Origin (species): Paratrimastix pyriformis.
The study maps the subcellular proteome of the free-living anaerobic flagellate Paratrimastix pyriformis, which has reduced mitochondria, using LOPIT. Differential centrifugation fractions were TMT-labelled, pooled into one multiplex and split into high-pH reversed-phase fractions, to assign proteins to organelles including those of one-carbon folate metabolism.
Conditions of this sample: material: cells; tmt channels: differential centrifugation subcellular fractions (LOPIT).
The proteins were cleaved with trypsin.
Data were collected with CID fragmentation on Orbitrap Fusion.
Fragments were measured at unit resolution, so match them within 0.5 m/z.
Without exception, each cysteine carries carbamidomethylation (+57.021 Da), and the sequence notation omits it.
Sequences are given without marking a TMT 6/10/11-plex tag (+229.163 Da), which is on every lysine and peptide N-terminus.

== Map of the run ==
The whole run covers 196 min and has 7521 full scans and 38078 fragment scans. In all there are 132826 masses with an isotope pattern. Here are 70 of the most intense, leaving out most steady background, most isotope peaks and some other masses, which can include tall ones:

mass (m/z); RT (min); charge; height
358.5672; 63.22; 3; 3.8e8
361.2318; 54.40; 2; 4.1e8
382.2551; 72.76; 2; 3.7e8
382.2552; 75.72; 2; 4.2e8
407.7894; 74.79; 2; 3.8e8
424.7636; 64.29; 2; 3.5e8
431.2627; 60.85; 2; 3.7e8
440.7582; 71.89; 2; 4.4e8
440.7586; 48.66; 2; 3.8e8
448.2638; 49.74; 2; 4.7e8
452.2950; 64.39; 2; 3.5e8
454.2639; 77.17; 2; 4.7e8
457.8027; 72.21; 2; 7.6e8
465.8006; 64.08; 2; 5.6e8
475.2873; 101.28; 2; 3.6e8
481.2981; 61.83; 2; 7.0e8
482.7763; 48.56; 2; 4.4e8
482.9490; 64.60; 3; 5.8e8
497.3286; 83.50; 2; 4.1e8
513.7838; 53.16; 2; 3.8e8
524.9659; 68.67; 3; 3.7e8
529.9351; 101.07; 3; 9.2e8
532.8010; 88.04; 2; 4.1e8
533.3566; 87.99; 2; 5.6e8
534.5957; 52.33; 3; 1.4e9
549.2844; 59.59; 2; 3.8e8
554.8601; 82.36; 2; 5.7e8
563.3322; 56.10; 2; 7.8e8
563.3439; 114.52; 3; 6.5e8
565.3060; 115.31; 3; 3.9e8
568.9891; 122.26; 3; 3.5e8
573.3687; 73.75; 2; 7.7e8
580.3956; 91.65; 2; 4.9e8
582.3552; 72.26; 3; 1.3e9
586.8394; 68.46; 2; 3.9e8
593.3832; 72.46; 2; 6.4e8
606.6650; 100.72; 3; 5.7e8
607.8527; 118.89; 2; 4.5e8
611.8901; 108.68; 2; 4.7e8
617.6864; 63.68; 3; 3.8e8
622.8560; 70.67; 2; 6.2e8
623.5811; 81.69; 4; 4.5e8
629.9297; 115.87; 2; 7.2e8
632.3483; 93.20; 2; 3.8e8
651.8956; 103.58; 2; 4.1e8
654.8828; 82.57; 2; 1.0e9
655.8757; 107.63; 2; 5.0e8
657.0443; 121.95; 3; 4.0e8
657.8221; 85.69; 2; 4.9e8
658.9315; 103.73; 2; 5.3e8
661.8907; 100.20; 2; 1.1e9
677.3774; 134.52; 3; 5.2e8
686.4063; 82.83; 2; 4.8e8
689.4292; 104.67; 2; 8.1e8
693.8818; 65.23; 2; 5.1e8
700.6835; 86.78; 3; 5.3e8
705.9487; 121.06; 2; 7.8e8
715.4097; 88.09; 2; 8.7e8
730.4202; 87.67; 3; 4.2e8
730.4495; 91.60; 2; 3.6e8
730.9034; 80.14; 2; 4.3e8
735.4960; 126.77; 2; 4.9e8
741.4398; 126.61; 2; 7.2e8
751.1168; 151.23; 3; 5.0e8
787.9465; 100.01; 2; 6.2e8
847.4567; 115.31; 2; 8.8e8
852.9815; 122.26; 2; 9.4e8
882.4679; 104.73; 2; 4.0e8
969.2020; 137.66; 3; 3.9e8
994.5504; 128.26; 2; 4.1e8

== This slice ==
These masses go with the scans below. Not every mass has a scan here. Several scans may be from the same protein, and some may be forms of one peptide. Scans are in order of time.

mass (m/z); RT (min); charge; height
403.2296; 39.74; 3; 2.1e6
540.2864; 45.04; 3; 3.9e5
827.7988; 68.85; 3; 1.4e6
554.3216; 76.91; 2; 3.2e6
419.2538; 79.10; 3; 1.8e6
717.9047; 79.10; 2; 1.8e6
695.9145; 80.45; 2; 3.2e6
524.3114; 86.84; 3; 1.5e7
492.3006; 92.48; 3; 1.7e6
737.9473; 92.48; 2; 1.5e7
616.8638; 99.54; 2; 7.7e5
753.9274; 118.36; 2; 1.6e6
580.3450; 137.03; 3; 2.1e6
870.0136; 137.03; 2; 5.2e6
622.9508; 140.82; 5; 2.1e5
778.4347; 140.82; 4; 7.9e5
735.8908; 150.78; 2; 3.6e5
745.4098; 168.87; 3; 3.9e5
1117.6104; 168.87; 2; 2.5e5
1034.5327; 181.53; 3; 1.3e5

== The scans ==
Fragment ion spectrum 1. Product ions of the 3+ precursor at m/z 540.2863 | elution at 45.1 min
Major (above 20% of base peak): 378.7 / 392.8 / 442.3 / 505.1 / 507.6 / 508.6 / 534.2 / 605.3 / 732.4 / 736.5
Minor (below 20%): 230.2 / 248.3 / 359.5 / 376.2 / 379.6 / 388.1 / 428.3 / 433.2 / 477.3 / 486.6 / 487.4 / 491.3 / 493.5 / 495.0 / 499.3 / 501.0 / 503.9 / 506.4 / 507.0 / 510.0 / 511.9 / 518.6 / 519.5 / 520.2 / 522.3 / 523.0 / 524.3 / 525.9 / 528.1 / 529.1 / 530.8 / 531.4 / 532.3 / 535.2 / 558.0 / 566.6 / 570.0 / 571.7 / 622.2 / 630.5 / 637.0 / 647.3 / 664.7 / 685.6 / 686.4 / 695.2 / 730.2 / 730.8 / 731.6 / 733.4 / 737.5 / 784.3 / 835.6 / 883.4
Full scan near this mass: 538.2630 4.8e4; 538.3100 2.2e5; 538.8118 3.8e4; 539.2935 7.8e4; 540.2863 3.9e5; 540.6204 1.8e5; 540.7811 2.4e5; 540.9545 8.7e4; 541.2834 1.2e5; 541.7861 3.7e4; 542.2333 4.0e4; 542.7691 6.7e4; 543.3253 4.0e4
Explained peaks: 376.2: y(1) +K; 477.3: y(2) +T; 605.3: y(3) +Q; 736.5: y(4) +M; 835.6: y(5) +V; 647.3: b(3) +QEC; 784.3: b(4) +H; 392.8: b(4)++; 883.4: b(5) +V; 442.3: b(5)++; 507.6: b(6)++ +M; 571.7: b(7)++ +Q; 622.2: b(8)++ +T; 534.2: prec-H2O+++; 737.5: y(4) iso1
Peptide call: QECHVMQTK
Confidence: secure
From: Cyclin-dependent kinase C-2 (PAPYR_6064, A0ABQ8UG52)

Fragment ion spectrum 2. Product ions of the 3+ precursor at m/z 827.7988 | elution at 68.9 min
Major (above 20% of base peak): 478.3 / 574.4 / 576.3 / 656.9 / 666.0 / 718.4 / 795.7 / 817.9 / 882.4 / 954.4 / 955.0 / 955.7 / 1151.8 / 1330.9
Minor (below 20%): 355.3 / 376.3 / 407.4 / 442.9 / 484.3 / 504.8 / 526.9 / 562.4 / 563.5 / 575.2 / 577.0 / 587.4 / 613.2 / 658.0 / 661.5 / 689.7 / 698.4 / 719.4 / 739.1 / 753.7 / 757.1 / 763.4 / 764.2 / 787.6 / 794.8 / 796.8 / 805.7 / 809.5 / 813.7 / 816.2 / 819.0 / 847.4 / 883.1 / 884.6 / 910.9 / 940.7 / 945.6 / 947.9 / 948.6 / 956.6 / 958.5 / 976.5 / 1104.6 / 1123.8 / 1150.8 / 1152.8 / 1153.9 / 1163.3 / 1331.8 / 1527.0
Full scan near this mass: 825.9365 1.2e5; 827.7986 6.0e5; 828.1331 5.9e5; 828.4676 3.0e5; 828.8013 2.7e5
Explained peaks: 376.3: y(1) +K; 574.4: y(3) +PT; 661.5: y(4) +S; 718.4: y(5) +G; 847.4: y(6) +E; 976.5: y(7) +E; 1104.6: y(8) +Q; 1330.9: y(10) +PE; 666.0: y(10)++; 1527.0: y(12) +PV; 764.2: y(12)++; 947.9: y(16)++; 587.4: b(1) +K; 813.7: b(3) +PE; 407.4: b(3)++; 884.6: b(4) +A; 442.9: b(4)++; 955.7: b(5) +A; 478.3: b(5)++; 526.9: b(6)++ +P; 1151.8: b(7) +V; 576.3: b(7)++; 689.7: b(9)++ +PE; 753.7: b(10)++ +Q; 817.9: b(11)++ +E; 882.4: b(12)++ +E; 910.9: b(13)++ +G; 954.4: b(14)++ +S; 958.5: y(7)-H2O; 656.9: y(10)-H2O++; 945.6: b(14)-H2O++; 1123.8: a(7); 575.2: y(3) iso1; 719.4: y(5) iso1; 956.6: b(5) iso1; 1152.8: b(7) iso1; 1331.8: y(10) iso1
Peptide call: KPEAAPVPEQEEGSPTK
Confidence: secure
From: WD repeat protein (PAPYR_5491, A0ABQ8UHM2)

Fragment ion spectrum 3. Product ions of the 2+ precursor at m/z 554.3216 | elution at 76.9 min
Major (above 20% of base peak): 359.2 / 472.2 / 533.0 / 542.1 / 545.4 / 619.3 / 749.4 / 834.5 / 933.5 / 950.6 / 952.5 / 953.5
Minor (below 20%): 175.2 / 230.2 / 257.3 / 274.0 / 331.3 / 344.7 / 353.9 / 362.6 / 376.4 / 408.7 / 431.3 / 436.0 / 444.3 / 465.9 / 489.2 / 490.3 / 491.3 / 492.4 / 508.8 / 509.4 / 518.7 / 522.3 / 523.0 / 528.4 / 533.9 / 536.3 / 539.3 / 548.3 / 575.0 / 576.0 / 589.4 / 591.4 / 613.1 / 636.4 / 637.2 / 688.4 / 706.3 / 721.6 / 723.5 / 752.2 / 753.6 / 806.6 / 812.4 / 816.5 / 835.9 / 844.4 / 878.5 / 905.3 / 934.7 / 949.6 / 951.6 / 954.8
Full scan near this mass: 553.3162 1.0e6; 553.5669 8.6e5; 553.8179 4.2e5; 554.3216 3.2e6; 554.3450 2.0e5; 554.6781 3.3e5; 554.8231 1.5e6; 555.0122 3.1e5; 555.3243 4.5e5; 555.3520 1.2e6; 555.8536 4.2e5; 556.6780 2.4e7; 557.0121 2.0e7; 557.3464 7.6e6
Explained peaks: 175.2: y(1) +R; 274.0: y(2) +V; 489.2: y(4) +SQ; 636.4: y(5) +F; 749.4: y(6) +I; 359.2: b(1) +E; 472.2: b(2) +I; 619.3: b(3) +F; 706.3: b(4) +S; 834.5: b(5) +Q; 933.5: b(6) +V; 688.4: b(4)-H2O; 816.5: b(5)-H2O; 331.3: a(1); 444.3: a(2); 591.4: a(3); 545.4: prec-H2O++
Peptide call: EIFSQVR
Confidence: probable
From: MFS-type transporter (PAPYR_2293, A0ABQ8UQ13)

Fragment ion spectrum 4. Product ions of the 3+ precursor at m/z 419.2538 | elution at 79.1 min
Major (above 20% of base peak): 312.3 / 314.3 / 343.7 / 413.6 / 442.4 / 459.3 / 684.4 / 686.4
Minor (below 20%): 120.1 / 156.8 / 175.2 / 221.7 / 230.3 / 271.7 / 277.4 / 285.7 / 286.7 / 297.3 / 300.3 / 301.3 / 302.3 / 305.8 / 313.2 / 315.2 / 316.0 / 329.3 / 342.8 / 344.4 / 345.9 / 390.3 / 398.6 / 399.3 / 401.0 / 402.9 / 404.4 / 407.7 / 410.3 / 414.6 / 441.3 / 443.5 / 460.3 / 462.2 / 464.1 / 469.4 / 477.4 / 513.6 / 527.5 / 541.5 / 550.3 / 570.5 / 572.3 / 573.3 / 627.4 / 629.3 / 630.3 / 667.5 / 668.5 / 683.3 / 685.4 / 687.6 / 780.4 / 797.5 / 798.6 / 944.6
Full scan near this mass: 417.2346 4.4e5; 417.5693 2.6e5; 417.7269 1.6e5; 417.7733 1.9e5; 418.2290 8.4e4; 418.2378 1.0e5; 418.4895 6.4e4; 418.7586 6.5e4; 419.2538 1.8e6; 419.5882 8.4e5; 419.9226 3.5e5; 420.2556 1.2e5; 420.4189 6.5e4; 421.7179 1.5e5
Explained peaks: 175.2: y(1) +R; 312.3: y(2) +H; 156.8: y(2)++; 459.3: y(3) +F; 230.3: y(3)++; 572.3: y(4) +L; 629.3: y(5) +G; 686.4: y(6) +G; 343.7: y(6)++; 407.7: y(7)++ +Q; 329.3: b(1) +V; 442.4: b(2) +L; 570.5: b(3) +Q; 285.7: b(3)++; 627.4: b(4) +G; 314.3: b(4)++; 684.4: b(5) +G; 342.8: b(5)++; 797.5: b(6) +L; 944.6: b(7) +F; 541.5: b(8)++ +H; 441.3: y(3)-H2O; 667.5: b(5)-NH3; 413.6: prec-H2O+++; 120.1: imm(F); 443.5: b(2) iso1; 460.3: y(3) iso1; 573.3: y(4) iso1; 630.3: y(5) iso1; 668.5: b(5)-NH3 iso1; 685.4: b(5) iso1; 798.6: b(6) iso1
Peptide call: VLQGGLFHR
Confidence: secure
From: WD repeat protein (PAPYR_5491, A0ABQ8UHM2)

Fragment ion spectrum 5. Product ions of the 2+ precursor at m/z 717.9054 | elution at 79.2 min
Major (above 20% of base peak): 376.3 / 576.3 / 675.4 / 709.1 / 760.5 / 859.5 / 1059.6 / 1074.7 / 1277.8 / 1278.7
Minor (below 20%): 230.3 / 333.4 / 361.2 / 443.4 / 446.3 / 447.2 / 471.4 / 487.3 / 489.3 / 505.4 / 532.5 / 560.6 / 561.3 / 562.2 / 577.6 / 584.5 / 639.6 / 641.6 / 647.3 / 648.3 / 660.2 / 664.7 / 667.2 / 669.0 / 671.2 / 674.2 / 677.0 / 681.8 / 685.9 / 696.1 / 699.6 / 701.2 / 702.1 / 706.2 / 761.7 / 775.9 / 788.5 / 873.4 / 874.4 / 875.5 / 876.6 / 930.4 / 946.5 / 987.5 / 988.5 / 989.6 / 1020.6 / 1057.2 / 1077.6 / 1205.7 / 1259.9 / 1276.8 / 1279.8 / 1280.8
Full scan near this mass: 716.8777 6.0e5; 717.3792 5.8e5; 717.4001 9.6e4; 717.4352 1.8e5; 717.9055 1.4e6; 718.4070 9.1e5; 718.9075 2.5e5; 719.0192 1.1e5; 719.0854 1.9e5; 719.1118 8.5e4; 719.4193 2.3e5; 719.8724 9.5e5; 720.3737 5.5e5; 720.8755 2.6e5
Explained peaks: 376.3: y(1) +K; 505.4: y(2) +E; 576.3: y(3) +A; 760.5: y(5) +LA; 875.5: y(6) +D; 946.5: y(7) +A; 1074.7: y(8) +Q; 361.2: b(1) +M; 489.3: b(2) +Q; 675.4: b(4) +AD; 788.5: b(5) +L; 859.5: b(6) +A; 930.4: b(7) +A; 1059.6: b(8) +E; 487.3: y(2)-H2O; 471.4: b(2)-H2O; 333.4: a(1); 647.3: y(4) or a(4); 709.1: prec-H2O++; 876.6: y(6) iso1
Peptide call: MQADLAAEK
Confidence: secure
From: IQ calmodulin-binding motif protein (PAPYR_9653, A0ABQ8U7X8)

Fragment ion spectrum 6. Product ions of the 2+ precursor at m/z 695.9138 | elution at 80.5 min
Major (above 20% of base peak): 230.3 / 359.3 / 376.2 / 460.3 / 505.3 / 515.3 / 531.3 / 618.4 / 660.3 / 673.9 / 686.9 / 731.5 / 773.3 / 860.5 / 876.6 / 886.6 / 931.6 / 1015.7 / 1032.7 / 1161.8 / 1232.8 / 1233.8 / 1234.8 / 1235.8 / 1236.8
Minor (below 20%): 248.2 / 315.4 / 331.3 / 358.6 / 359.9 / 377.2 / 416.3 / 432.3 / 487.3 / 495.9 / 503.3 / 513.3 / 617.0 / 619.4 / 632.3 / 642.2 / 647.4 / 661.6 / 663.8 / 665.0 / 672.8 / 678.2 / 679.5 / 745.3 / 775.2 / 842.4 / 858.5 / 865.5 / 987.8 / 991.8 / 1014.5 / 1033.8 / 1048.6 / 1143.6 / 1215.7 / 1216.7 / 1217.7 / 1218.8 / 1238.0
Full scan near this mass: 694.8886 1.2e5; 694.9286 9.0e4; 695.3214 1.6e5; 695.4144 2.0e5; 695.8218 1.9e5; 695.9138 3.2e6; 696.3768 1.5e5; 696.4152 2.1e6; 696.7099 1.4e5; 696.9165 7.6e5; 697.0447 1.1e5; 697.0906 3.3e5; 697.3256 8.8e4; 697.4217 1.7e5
Explained peaks: 376.2: y(1) +K; 505.3: y(2) +E; 618.4: y(3) +I; 731.5: y(4) +I; 860.5: y(5) +E; 931.6: y(6) +A; 1032.7: y(7) +T; 359.3: b(1) +E; 460.3: b(2) +T; 531.3: b(3) +A; 660.3: b(4) +E; 773.3: b(5) +I; 886.6: b(6) +I; 487.3: y(2)-H2O; 842.4: y(5)-H2O; 1014.5: y(7)-H2O; 513.3: b(3)-H2O; 642.2: b(4)-H2O; 331.3: a(1); 432.3: a(2); 503.3: a(3); 632.3: a(4); 858.5: a(6); 686.9: prec-H2O++; 377.2: y(1) iso1; 619.4: y(3) iso1; 1033.8: y(7) iso1
Peptide call: ETAEIIEK
Confidence: secure
From: WD repeat protein (PAPYR_5491, A0ABQ8UHM2)

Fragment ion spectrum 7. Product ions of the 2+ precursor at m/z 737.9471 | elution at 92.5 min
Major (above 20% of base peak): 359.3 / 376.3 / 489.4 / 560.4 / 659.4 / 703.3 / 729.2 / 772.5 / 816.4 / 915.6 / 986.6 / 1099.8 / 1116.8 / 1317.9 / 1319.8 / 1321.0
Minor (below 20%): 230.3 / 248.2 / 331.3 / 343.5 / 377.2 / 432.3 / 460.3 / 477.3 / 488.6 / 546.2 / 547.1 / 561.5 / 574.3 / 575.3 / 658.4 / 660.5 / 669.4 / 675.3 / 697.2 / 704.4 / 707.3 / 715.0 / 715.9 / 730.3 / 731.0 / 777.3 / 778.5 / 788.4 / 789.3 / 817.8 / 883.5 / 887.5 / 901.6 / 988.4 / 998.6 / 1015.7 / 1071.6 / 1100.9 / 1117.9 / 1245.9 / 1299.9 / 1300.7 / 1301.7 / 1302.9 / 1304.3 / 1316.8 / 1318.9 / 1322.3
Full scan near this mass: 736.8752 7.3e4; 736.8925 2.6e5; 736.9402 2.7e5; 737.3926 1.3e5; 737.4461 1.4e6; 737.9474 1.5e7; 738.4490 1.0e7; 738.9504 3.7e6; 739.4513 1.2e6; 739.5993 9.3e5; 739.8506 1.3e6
Explained peaks: 376.3: y(1) +K; 489.4: y(2) +L; 560.4: y(3) +A; 659.4: y(4) +V; 772.5: y(5) +I; 901.6: y(6) +E; 1015.7: y(7) +N; 1116.8: y(8) +T; 359.3: b(1) +E; 460.3: b(2) +T; 574.3: b(3) +N; 703.3: b(4) +E; 816.4: b(5) +I; 915.6: b(6) +V; 986.6: b(7) +A; 1099.8: b(8) +L; 883.5: y(6)-H2O; 998.6: y(7)-NH3; 331.3: a(1); 432.3: a(2); 675.3: a(4); 788.4: a(5); 1071.6: a(8); 729.2: prec-H2O++; 377.2: y(1) iso1; 561.5: y(3) iso1; 575.3: b(3) iso1; 660.5: y(4) iso1; 704.4: b(4) iso1; 1100.9: b(8) iso1; 1117.9: y(8) iso1
Peptide call: ETNEIVALK
Confidence: secure
From: Cyclin-dependent kinase C-2 (PAPYR_6064, A0ABQ8UG52)

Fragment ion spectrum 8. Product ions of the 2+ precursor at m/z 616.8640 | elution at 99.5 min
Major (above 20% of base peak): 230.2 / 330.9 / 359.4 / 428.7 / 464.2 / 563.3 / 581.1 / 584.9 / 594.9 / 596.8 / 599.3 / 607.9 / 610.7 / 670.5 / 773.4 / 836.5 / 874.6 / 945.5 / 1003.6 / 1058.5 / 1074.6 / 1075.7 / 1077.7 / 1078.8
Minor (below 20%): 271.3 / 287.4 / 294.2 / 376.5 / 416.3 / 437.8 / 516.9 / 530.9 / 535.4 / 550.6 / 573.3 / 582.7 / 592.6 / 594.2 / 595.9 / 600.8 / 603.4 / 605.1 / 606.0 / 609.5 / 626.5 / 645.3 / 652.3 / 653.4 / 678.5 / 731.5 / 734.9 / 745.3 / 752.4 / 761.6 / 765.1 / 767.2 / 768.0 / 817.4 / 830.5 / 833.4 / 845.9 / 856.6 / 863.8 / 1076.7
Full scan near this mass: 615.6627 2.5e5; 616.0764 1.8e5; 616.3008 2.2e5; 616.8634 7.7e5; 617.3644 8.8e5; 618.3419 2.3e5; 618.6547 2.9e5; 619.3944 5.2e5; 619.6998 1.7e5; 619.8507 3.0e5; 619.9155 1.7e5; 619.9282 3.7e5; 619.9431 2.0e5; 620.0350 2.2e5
Explained peaks: 573.3: y(5); 287.4: y(5)++; 670.5: y(6) +P; 817.4: y(7) +F; 874.6: y(8) +G; 437.8: y(8)++; 416.3: b(2) +EG; 563.3: b(3) +F; 773.4: b(5) +PI; 945.5: b(7) +TA; 1058.5: b(8) +I; 271.3: y(2)-NH3; 535.4: a(3); 359.4: y(3) or b(1); 856.6: b(6)-H2O or y(8)-H2O; 607.9: prec-H2O++
Peptide call: EGFPITAIR
Confidence: secure
From: Cyclin-dependent kinase C-2 (PAPYR_6064, A0ABQ8UG52)

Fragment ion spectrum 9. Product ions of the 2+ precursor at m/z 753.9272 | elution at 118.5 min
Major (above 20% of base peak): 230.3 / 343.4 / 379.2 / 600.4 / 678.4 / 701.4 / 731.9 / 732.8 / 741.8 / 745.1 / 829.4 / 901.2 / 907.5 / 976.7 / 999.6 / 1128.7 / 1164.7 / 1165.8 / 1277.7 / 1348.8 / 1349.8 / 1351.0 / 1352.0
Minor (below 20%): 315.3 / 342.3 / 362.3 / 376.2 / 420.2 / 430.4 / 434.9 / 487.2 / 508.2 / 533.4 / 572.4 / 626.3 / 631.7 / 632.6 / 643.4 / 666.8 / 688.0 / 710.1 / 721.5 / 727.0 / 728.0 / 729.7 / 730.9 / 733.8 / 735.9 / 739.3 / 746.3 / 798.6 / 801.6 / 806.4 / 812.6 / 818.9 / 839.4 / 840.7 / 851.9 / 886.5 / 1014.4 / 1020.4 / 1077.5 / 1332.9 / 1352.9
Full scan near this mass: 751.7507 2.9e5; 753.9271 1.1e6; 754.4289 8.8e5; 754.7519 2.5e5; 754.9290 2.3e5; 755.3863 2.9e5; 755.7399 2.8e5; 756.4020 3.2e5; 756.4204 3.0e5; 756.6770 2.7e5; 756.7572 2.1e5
Explained peaks: 379.2: y(3) +FGR; 508.2: y(4) +E; 678.4: y(6) +GL; 806.4: y(7) +Q; 907.5: y(8) +T; 1020.4: y(9) +L; 1077.5: y(10) +G; 1164.7: y(11) +S; 343.4: b(1) +L; 430.4: b(2) +S; 487.2: b(3) +G; 600.4: b(4) +L; 701.4: b(5) +T; 829.4: b(6) +Q; 886.5: b(7) +G; 999.6: b(8) +L; 1128.7: b(9) +E; 1332.9: b(11) +FG; 362.3: y(3)-NH3; 812.6: b(6)-NH3; 315.3: a(1); 572.4: a(4); 745.1: prec-H2O++; 1165.8: y(11) iso1
Peptide call: LSGLTQGLEFGR
Confidence: secure
From: IQ calmodulin-binding motif protein (PAPYR_9653, A0ABQ8U7X8)

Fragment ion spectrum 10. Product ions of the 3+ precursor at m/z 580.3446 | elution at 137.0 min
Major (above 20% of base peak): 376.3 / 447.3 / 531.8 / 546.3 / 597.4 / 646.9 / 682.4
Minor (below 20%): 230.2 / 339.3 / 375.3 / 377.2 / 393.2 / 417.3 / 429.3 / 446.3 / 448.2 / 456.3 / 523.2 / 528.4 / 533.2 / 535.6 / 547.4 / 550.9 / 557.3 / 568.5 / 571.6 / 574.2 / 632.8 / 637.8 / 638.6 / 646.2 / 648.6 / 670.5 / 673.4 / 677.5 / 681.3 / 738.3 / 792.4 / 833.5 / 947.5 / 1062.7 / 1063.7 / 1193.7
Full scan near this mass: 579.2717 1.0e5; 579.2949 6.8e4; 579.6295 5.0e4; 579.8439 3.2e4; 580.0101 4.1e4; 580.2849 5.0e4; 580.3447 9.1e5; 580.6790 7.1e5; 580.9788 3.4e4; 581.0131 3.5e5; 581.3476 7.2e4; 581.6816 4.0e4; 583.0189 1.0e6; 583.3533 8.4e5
Explained peaks: 376.3: y(1) +K; 447.3: y(2) +A; 546.3: y(3) +V; 456.3: b(2) +IL; 670.5: b(4) +TL; 833.5: b(5) +Y; 1062.7: b(7) +ND; 531.8: b(7)++; 1193.7: b(8) +M; 597.4: b(8)++; 646.9: b(9)++ +V; 682.4: b(10)++ +A; 637.8: b(9)-H2O++; 377.2: y(1) iso1; 448.2: y(2) iso1; 547.4: y(3) iso1; 1063.7: b(7) iso1
Peptide call: ILTLYNDMVAK
Confidence: secure
From: Topoisomerase I C-terminal domain-containing protein (PAPYR_2205, A0ABQ8UPT7)

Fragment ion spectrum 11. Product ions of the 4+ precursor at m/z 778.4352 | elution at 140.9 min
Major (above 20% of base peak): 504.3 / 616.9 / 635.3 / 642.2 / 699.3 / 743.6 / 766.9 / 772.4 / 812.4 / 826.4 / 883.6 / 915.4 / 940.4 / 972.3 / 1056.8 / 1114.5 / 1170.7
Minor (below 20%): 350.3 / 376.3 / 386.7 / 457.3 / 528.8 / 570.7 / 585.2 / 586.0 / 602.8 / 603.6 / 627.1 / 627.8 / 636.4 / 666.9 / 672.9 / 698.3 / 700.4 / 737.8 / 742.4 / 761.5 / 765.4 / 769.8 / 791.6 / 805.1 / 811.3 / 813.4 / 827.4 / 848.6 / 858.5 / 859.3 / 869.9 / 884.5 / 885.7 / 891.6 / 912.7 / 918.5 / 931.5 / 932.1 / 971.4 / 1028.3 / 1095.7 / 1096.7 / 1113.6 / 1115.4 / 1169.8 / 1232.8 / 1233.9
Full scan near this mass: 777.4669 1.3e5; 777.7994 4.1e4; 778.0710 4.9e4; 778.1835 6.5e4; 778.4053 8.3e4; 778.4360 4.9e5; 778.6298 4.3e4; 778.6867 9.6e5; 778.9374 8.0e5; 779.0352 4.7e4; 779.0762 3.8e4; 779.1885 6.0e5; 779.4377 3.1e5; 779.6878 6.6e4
Explained peaks: 376.3: y(1) +K; 504.3: y(2) +Q; 635.3: y(3) +M; 772.4: y(4) +H; 386.7: y(4)++; 1169.8: y(8); 642.2: y(9)++ +L; 791.6: y(11)++ +WL; 891.6: y(13)++ +EA; 940.4: y(14)++ +P; 672.9: y(15)+++ +H; 1114.5: y(17)++ +PD; 743.6: y(17)+++; 457.3: b(2) +QV; 699.3: b(4) +LE; 350.3: b(4)++; 812.4: b(5) +I; 883.6: b(6) +A; 1095.7: b(8) +PD; 1232.8: b(9) +H; 616.9: b(9)++; 765.4: b(12)++ +PEA; 858.5: b(13)++ +W; 915.4: b(14)++ +L; 1028.3: b(16)++ +LL; 1113.6: b(18)++ +GN; 912.7: b(22)+++ or y(22)-H2O+++; 1056.8: b(17)++ or y(7); 636.4: y(3) iso1; 700.4: b(4) iso1; 813.4: b(5) iso1; 884.5: b(6) iso1; 1096.7: b(8) iso1; 1233.9: b(9) iso1
Peptide call: QVLEIAPDHPEAWLLLGNLHMQK
Confidence: secure
From: MFS-type transporter (PAPYR_2293, A0ABQ8UQ13)

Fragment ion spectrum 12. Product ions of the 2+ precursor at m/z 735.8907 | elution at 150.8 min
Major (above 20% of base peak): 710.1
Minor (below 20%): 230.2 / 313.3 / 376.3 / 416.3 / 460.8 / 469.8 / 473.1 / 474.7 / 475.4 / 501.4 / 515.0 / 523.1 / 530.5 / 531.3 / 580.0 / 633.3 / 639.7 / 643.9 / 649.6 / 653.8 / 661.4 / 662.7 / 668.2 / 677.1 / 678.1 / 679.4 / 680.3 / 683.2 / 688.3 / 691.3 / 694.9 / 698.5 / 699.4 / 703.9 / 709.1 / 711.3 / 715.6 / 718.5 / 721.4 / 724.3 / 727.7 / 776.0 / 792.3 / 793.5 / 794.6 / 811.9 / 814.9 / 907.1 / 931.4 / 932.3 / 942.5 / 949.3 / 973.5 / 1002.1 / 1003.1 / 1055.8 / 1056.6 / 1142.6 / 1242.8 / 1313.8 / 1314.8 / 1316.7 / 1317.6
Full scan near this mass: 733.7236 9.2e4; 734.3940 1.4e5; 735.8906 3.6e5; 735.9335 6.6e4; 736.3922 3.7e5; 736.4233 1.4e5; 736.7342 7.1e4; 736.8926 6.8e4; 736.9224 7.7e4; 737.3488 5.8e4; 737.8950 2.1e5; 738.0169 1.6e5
Explained peaks: 679.4: y(5); 416.3: b(1) +W; 792.3: b(4) +NFD; 580.0: b(7)++ +RPL; 653.8: b(8)++ +F
Peptide call: WNFDRPLFF
Confidence: secure
From: Serine/threonine-protein phosphatase (PAPYR_6423, A0ABQ8UJM1)

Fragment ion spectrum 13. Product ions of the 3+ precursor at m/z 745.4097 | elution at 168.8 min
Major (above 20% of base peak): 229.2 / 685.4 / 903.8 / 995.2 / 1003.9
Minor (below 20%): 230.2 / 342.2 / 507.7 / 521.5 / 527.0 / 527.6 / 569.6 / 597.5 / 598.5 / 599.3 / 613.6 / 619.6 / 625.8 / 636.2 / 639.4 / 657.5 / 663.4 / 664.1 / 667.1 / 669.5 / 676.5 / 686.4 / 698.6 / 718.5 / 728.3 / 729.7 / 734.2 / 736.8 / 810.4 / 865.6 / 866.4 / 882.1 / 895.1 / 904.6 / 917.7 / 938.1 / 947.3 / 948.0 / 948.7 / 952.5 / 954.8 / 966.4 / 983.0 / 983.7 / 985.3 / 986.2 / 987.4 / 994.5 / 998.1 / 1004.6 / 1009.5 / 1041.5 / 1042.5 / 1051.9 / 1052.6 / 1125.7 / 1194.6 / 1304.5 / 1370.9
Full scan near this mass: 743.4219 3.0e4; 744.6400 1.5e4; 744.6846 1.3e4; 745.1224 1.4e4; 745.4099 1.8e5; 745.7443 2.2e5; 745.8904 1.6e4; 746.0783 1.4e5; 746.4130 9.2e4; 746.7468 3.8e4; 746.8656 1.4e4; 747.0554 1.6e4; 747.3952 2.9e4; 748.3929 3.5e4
Explained peaks: 229.2: y(2) +PL; 342.2: y(3) +L; 639.4: y(6) +PLS; 865.6: y(8) +PE; 952.5: y(9) +S; 1009.5: y(10) +G; 598.5: b(4); 685.4: b(5) +S; 1041.5: b(9); 521.5: b(9)++; 903.8: b(17)++; 947.3: b(18)++ +S; 1003.9: b(19)++ +L; 1051.9: b(20)++ +P; 938.1: b(18)-H2O++; 994.5: b(19)-H2O++; 686.4: b(5) iso1; 866.4: y(8) iso1; 1042.5: b(9) iso1
Peptide call: ALLASPDGSPSGSPEPLSLPL
Confidence: secure
From: Serine/threonine-protein phosphatase (PAPYR_6423, A0ABQ8UJM1)

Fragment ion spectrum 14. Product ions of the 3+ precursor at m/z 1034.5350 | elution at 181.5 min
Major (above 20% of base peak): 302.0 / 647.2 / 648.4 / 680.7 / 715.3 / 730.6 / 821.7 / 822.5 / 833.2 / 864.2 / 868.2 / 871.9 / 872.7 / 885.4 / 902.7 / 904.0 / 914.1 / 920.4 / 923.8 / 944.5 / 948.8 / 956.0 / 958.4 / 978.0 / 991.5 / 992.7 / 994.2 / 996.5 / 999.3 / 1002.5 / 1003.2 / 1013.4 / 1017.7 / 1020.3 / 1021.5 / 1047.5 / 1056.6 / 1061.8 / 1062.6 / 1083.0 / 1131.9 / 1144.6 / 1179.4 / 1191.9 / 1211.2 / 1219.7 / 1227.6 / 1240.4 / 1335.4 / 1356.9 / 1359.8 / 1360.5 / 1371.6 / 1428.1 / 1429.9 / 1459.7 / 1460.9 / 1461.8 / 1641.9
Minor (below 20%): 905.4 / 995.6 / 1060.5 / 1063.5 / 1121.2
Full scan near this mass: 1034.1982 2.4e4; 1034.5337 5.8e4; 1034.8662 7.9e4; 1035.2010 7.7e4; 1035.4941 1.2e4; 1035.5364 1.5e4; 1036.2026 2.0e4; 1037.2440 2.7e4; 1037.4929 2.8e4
Explained peaks: 647.2: y(5); 833.2: y(6) +W; 920.4: y(7) +S; 991.5: y(8) +A; 1429.9: y(12); 715.3: y(12)++; 1641.9: y(14) +PD; 821.7: y(14)++; 871.9: y(15)++ +T; 1020.3: y(18)++ +PSL; 1179.4: y(21)++ +CGT; 1459.7: b(11); 999.3: b(16)++; 885.4: b(5)-H2O or b(14)++; 1227.6: b(20)++ or b(9)-H2O
Peptide call: IWTLCGTPSLTPDPNNLASWPDFLR with an M+1 precursor
Confidence: probable
From: Cyclin-dependent kinase C-2 (PAPYR_6064, A0ABQ8UG52)

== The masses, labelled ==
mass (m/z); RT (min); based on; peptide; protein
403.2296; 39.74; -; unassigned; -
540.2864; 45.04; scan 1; QECHVMQTK; Cyclin-dependent kinase C-2 (A0ABQ8UG52)
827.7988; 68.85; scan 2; KPEAAPVPEQEEGSPTK; WD repeat protein (A0ABQ8UHM2)
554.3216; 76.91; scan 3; EIFSQVR; MFS-type transporter (A0ABQ8UQ13)
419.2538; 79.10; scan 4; VLQGGLFHR; WD repeat protein (A0ABQ8UHM2)
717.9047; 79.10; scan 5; MQADLAAEK; IQ calmodulin-binding motif protein (A0ABQ8U7X8)
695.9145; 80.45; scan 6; ETAEIIEK; WD repeat protein (A0ABQ8UHM2)
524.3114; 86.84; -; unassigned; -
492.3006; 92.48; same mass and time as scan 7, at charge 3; ETNEIVALK; Cyclin-dependent kinase C-2 (A0ABQ8UG52)
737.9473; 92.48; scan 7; ETNEIVALK; Cyclin-dependent kinase C-2 (A0ABQ8UG52)
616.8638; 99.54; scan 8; EGFPITAIR; Cyclin-dependent kinase C-2 (A0ABQ8UG52)
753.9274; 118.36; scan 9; LSGLTQGLEFGR; IQ calmodulin-binding motif protein (A0ABQ8U7X8)
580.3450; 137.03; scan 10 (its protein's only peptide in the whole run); ILTLYNDMVAK; Topoisomerase I C-terminal domain-containing protein (A0ABQ8UPT7) (rests on one peptide)
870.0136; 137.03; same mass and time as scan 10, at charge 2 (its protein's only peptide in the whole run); ILTLYNDMVAK; Topoisomerase I C-terminal domain-containing protein (A0ABQ8UPT7) (rests on one peptide)
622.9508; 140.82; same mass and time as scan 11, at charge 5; QVLEIAPDHPEAWLLLGNLHMQK; MFS-type transporter (A0ABQ8UQ13)
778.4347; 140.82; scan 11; QVLEIAPDHPEAWLLLGNLHMQK; MFS-type transporter (A0ABQ8UQ13)
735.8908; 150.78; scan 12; WNFDRPLFF; Serine/threonine-protein phosphatase (A0ABQ8UJM1)
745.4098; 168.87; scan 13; ALLASPDGSPSGSPEPLSLPL; Serine/threonine-protein phosphatase (A0ABQ8UJM1)
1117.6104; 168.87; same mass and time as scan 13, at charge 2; ALLASPDGSPSGSPEPLSLPL; Serine/threonine-protein phosphatase (A0ABQ8UJM1)
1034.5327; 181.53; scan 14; IWTLCGTPSLTPDPNNLASWPDFLR with an M+1 precursor; Cyclin-dependent kinase C-2 (A0ABQ8UG52)

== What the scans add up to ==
- Scans 1, 7, 8 and 14: 4 peptides of Cyclin-dependent kinase C-2 (PAPYR_6064, A0ABQ8UG52). These scans cover residues 183-191, 200-208, 382-406 and 479-487 of its 742 residues.
- Scans 2, 4 and 6: 3 peptides of WD repeat protein (PAPYR_5491, A0ABQ8UHM2). These scans cover residues 838-845, 1044-1060 and 1283-1291 of its 1382 residues.
- Scans 3 and 11: 2 peptides of MFS-type transporter (PAPYR_2293, A0ABQ8UQ13). These scans cover residues 1435-1457 and 1660-1666 of its 2582 residues.
- Scans 5 and 9: 2 peptides of IQ calmodulin-binding motif protein (PAPYR_9653, A0ABQ8U7X8). These scans cover residues 27-38 and 222-230 of its 258 residues.
- Scans 12 and 13: 2 peptides of Serine/threonine-protein phosphatase (PAPYR_6423, A0ABQ8UJM1). These scans cover residues 1119-1127 and 1901-1921 of its 1921 residues.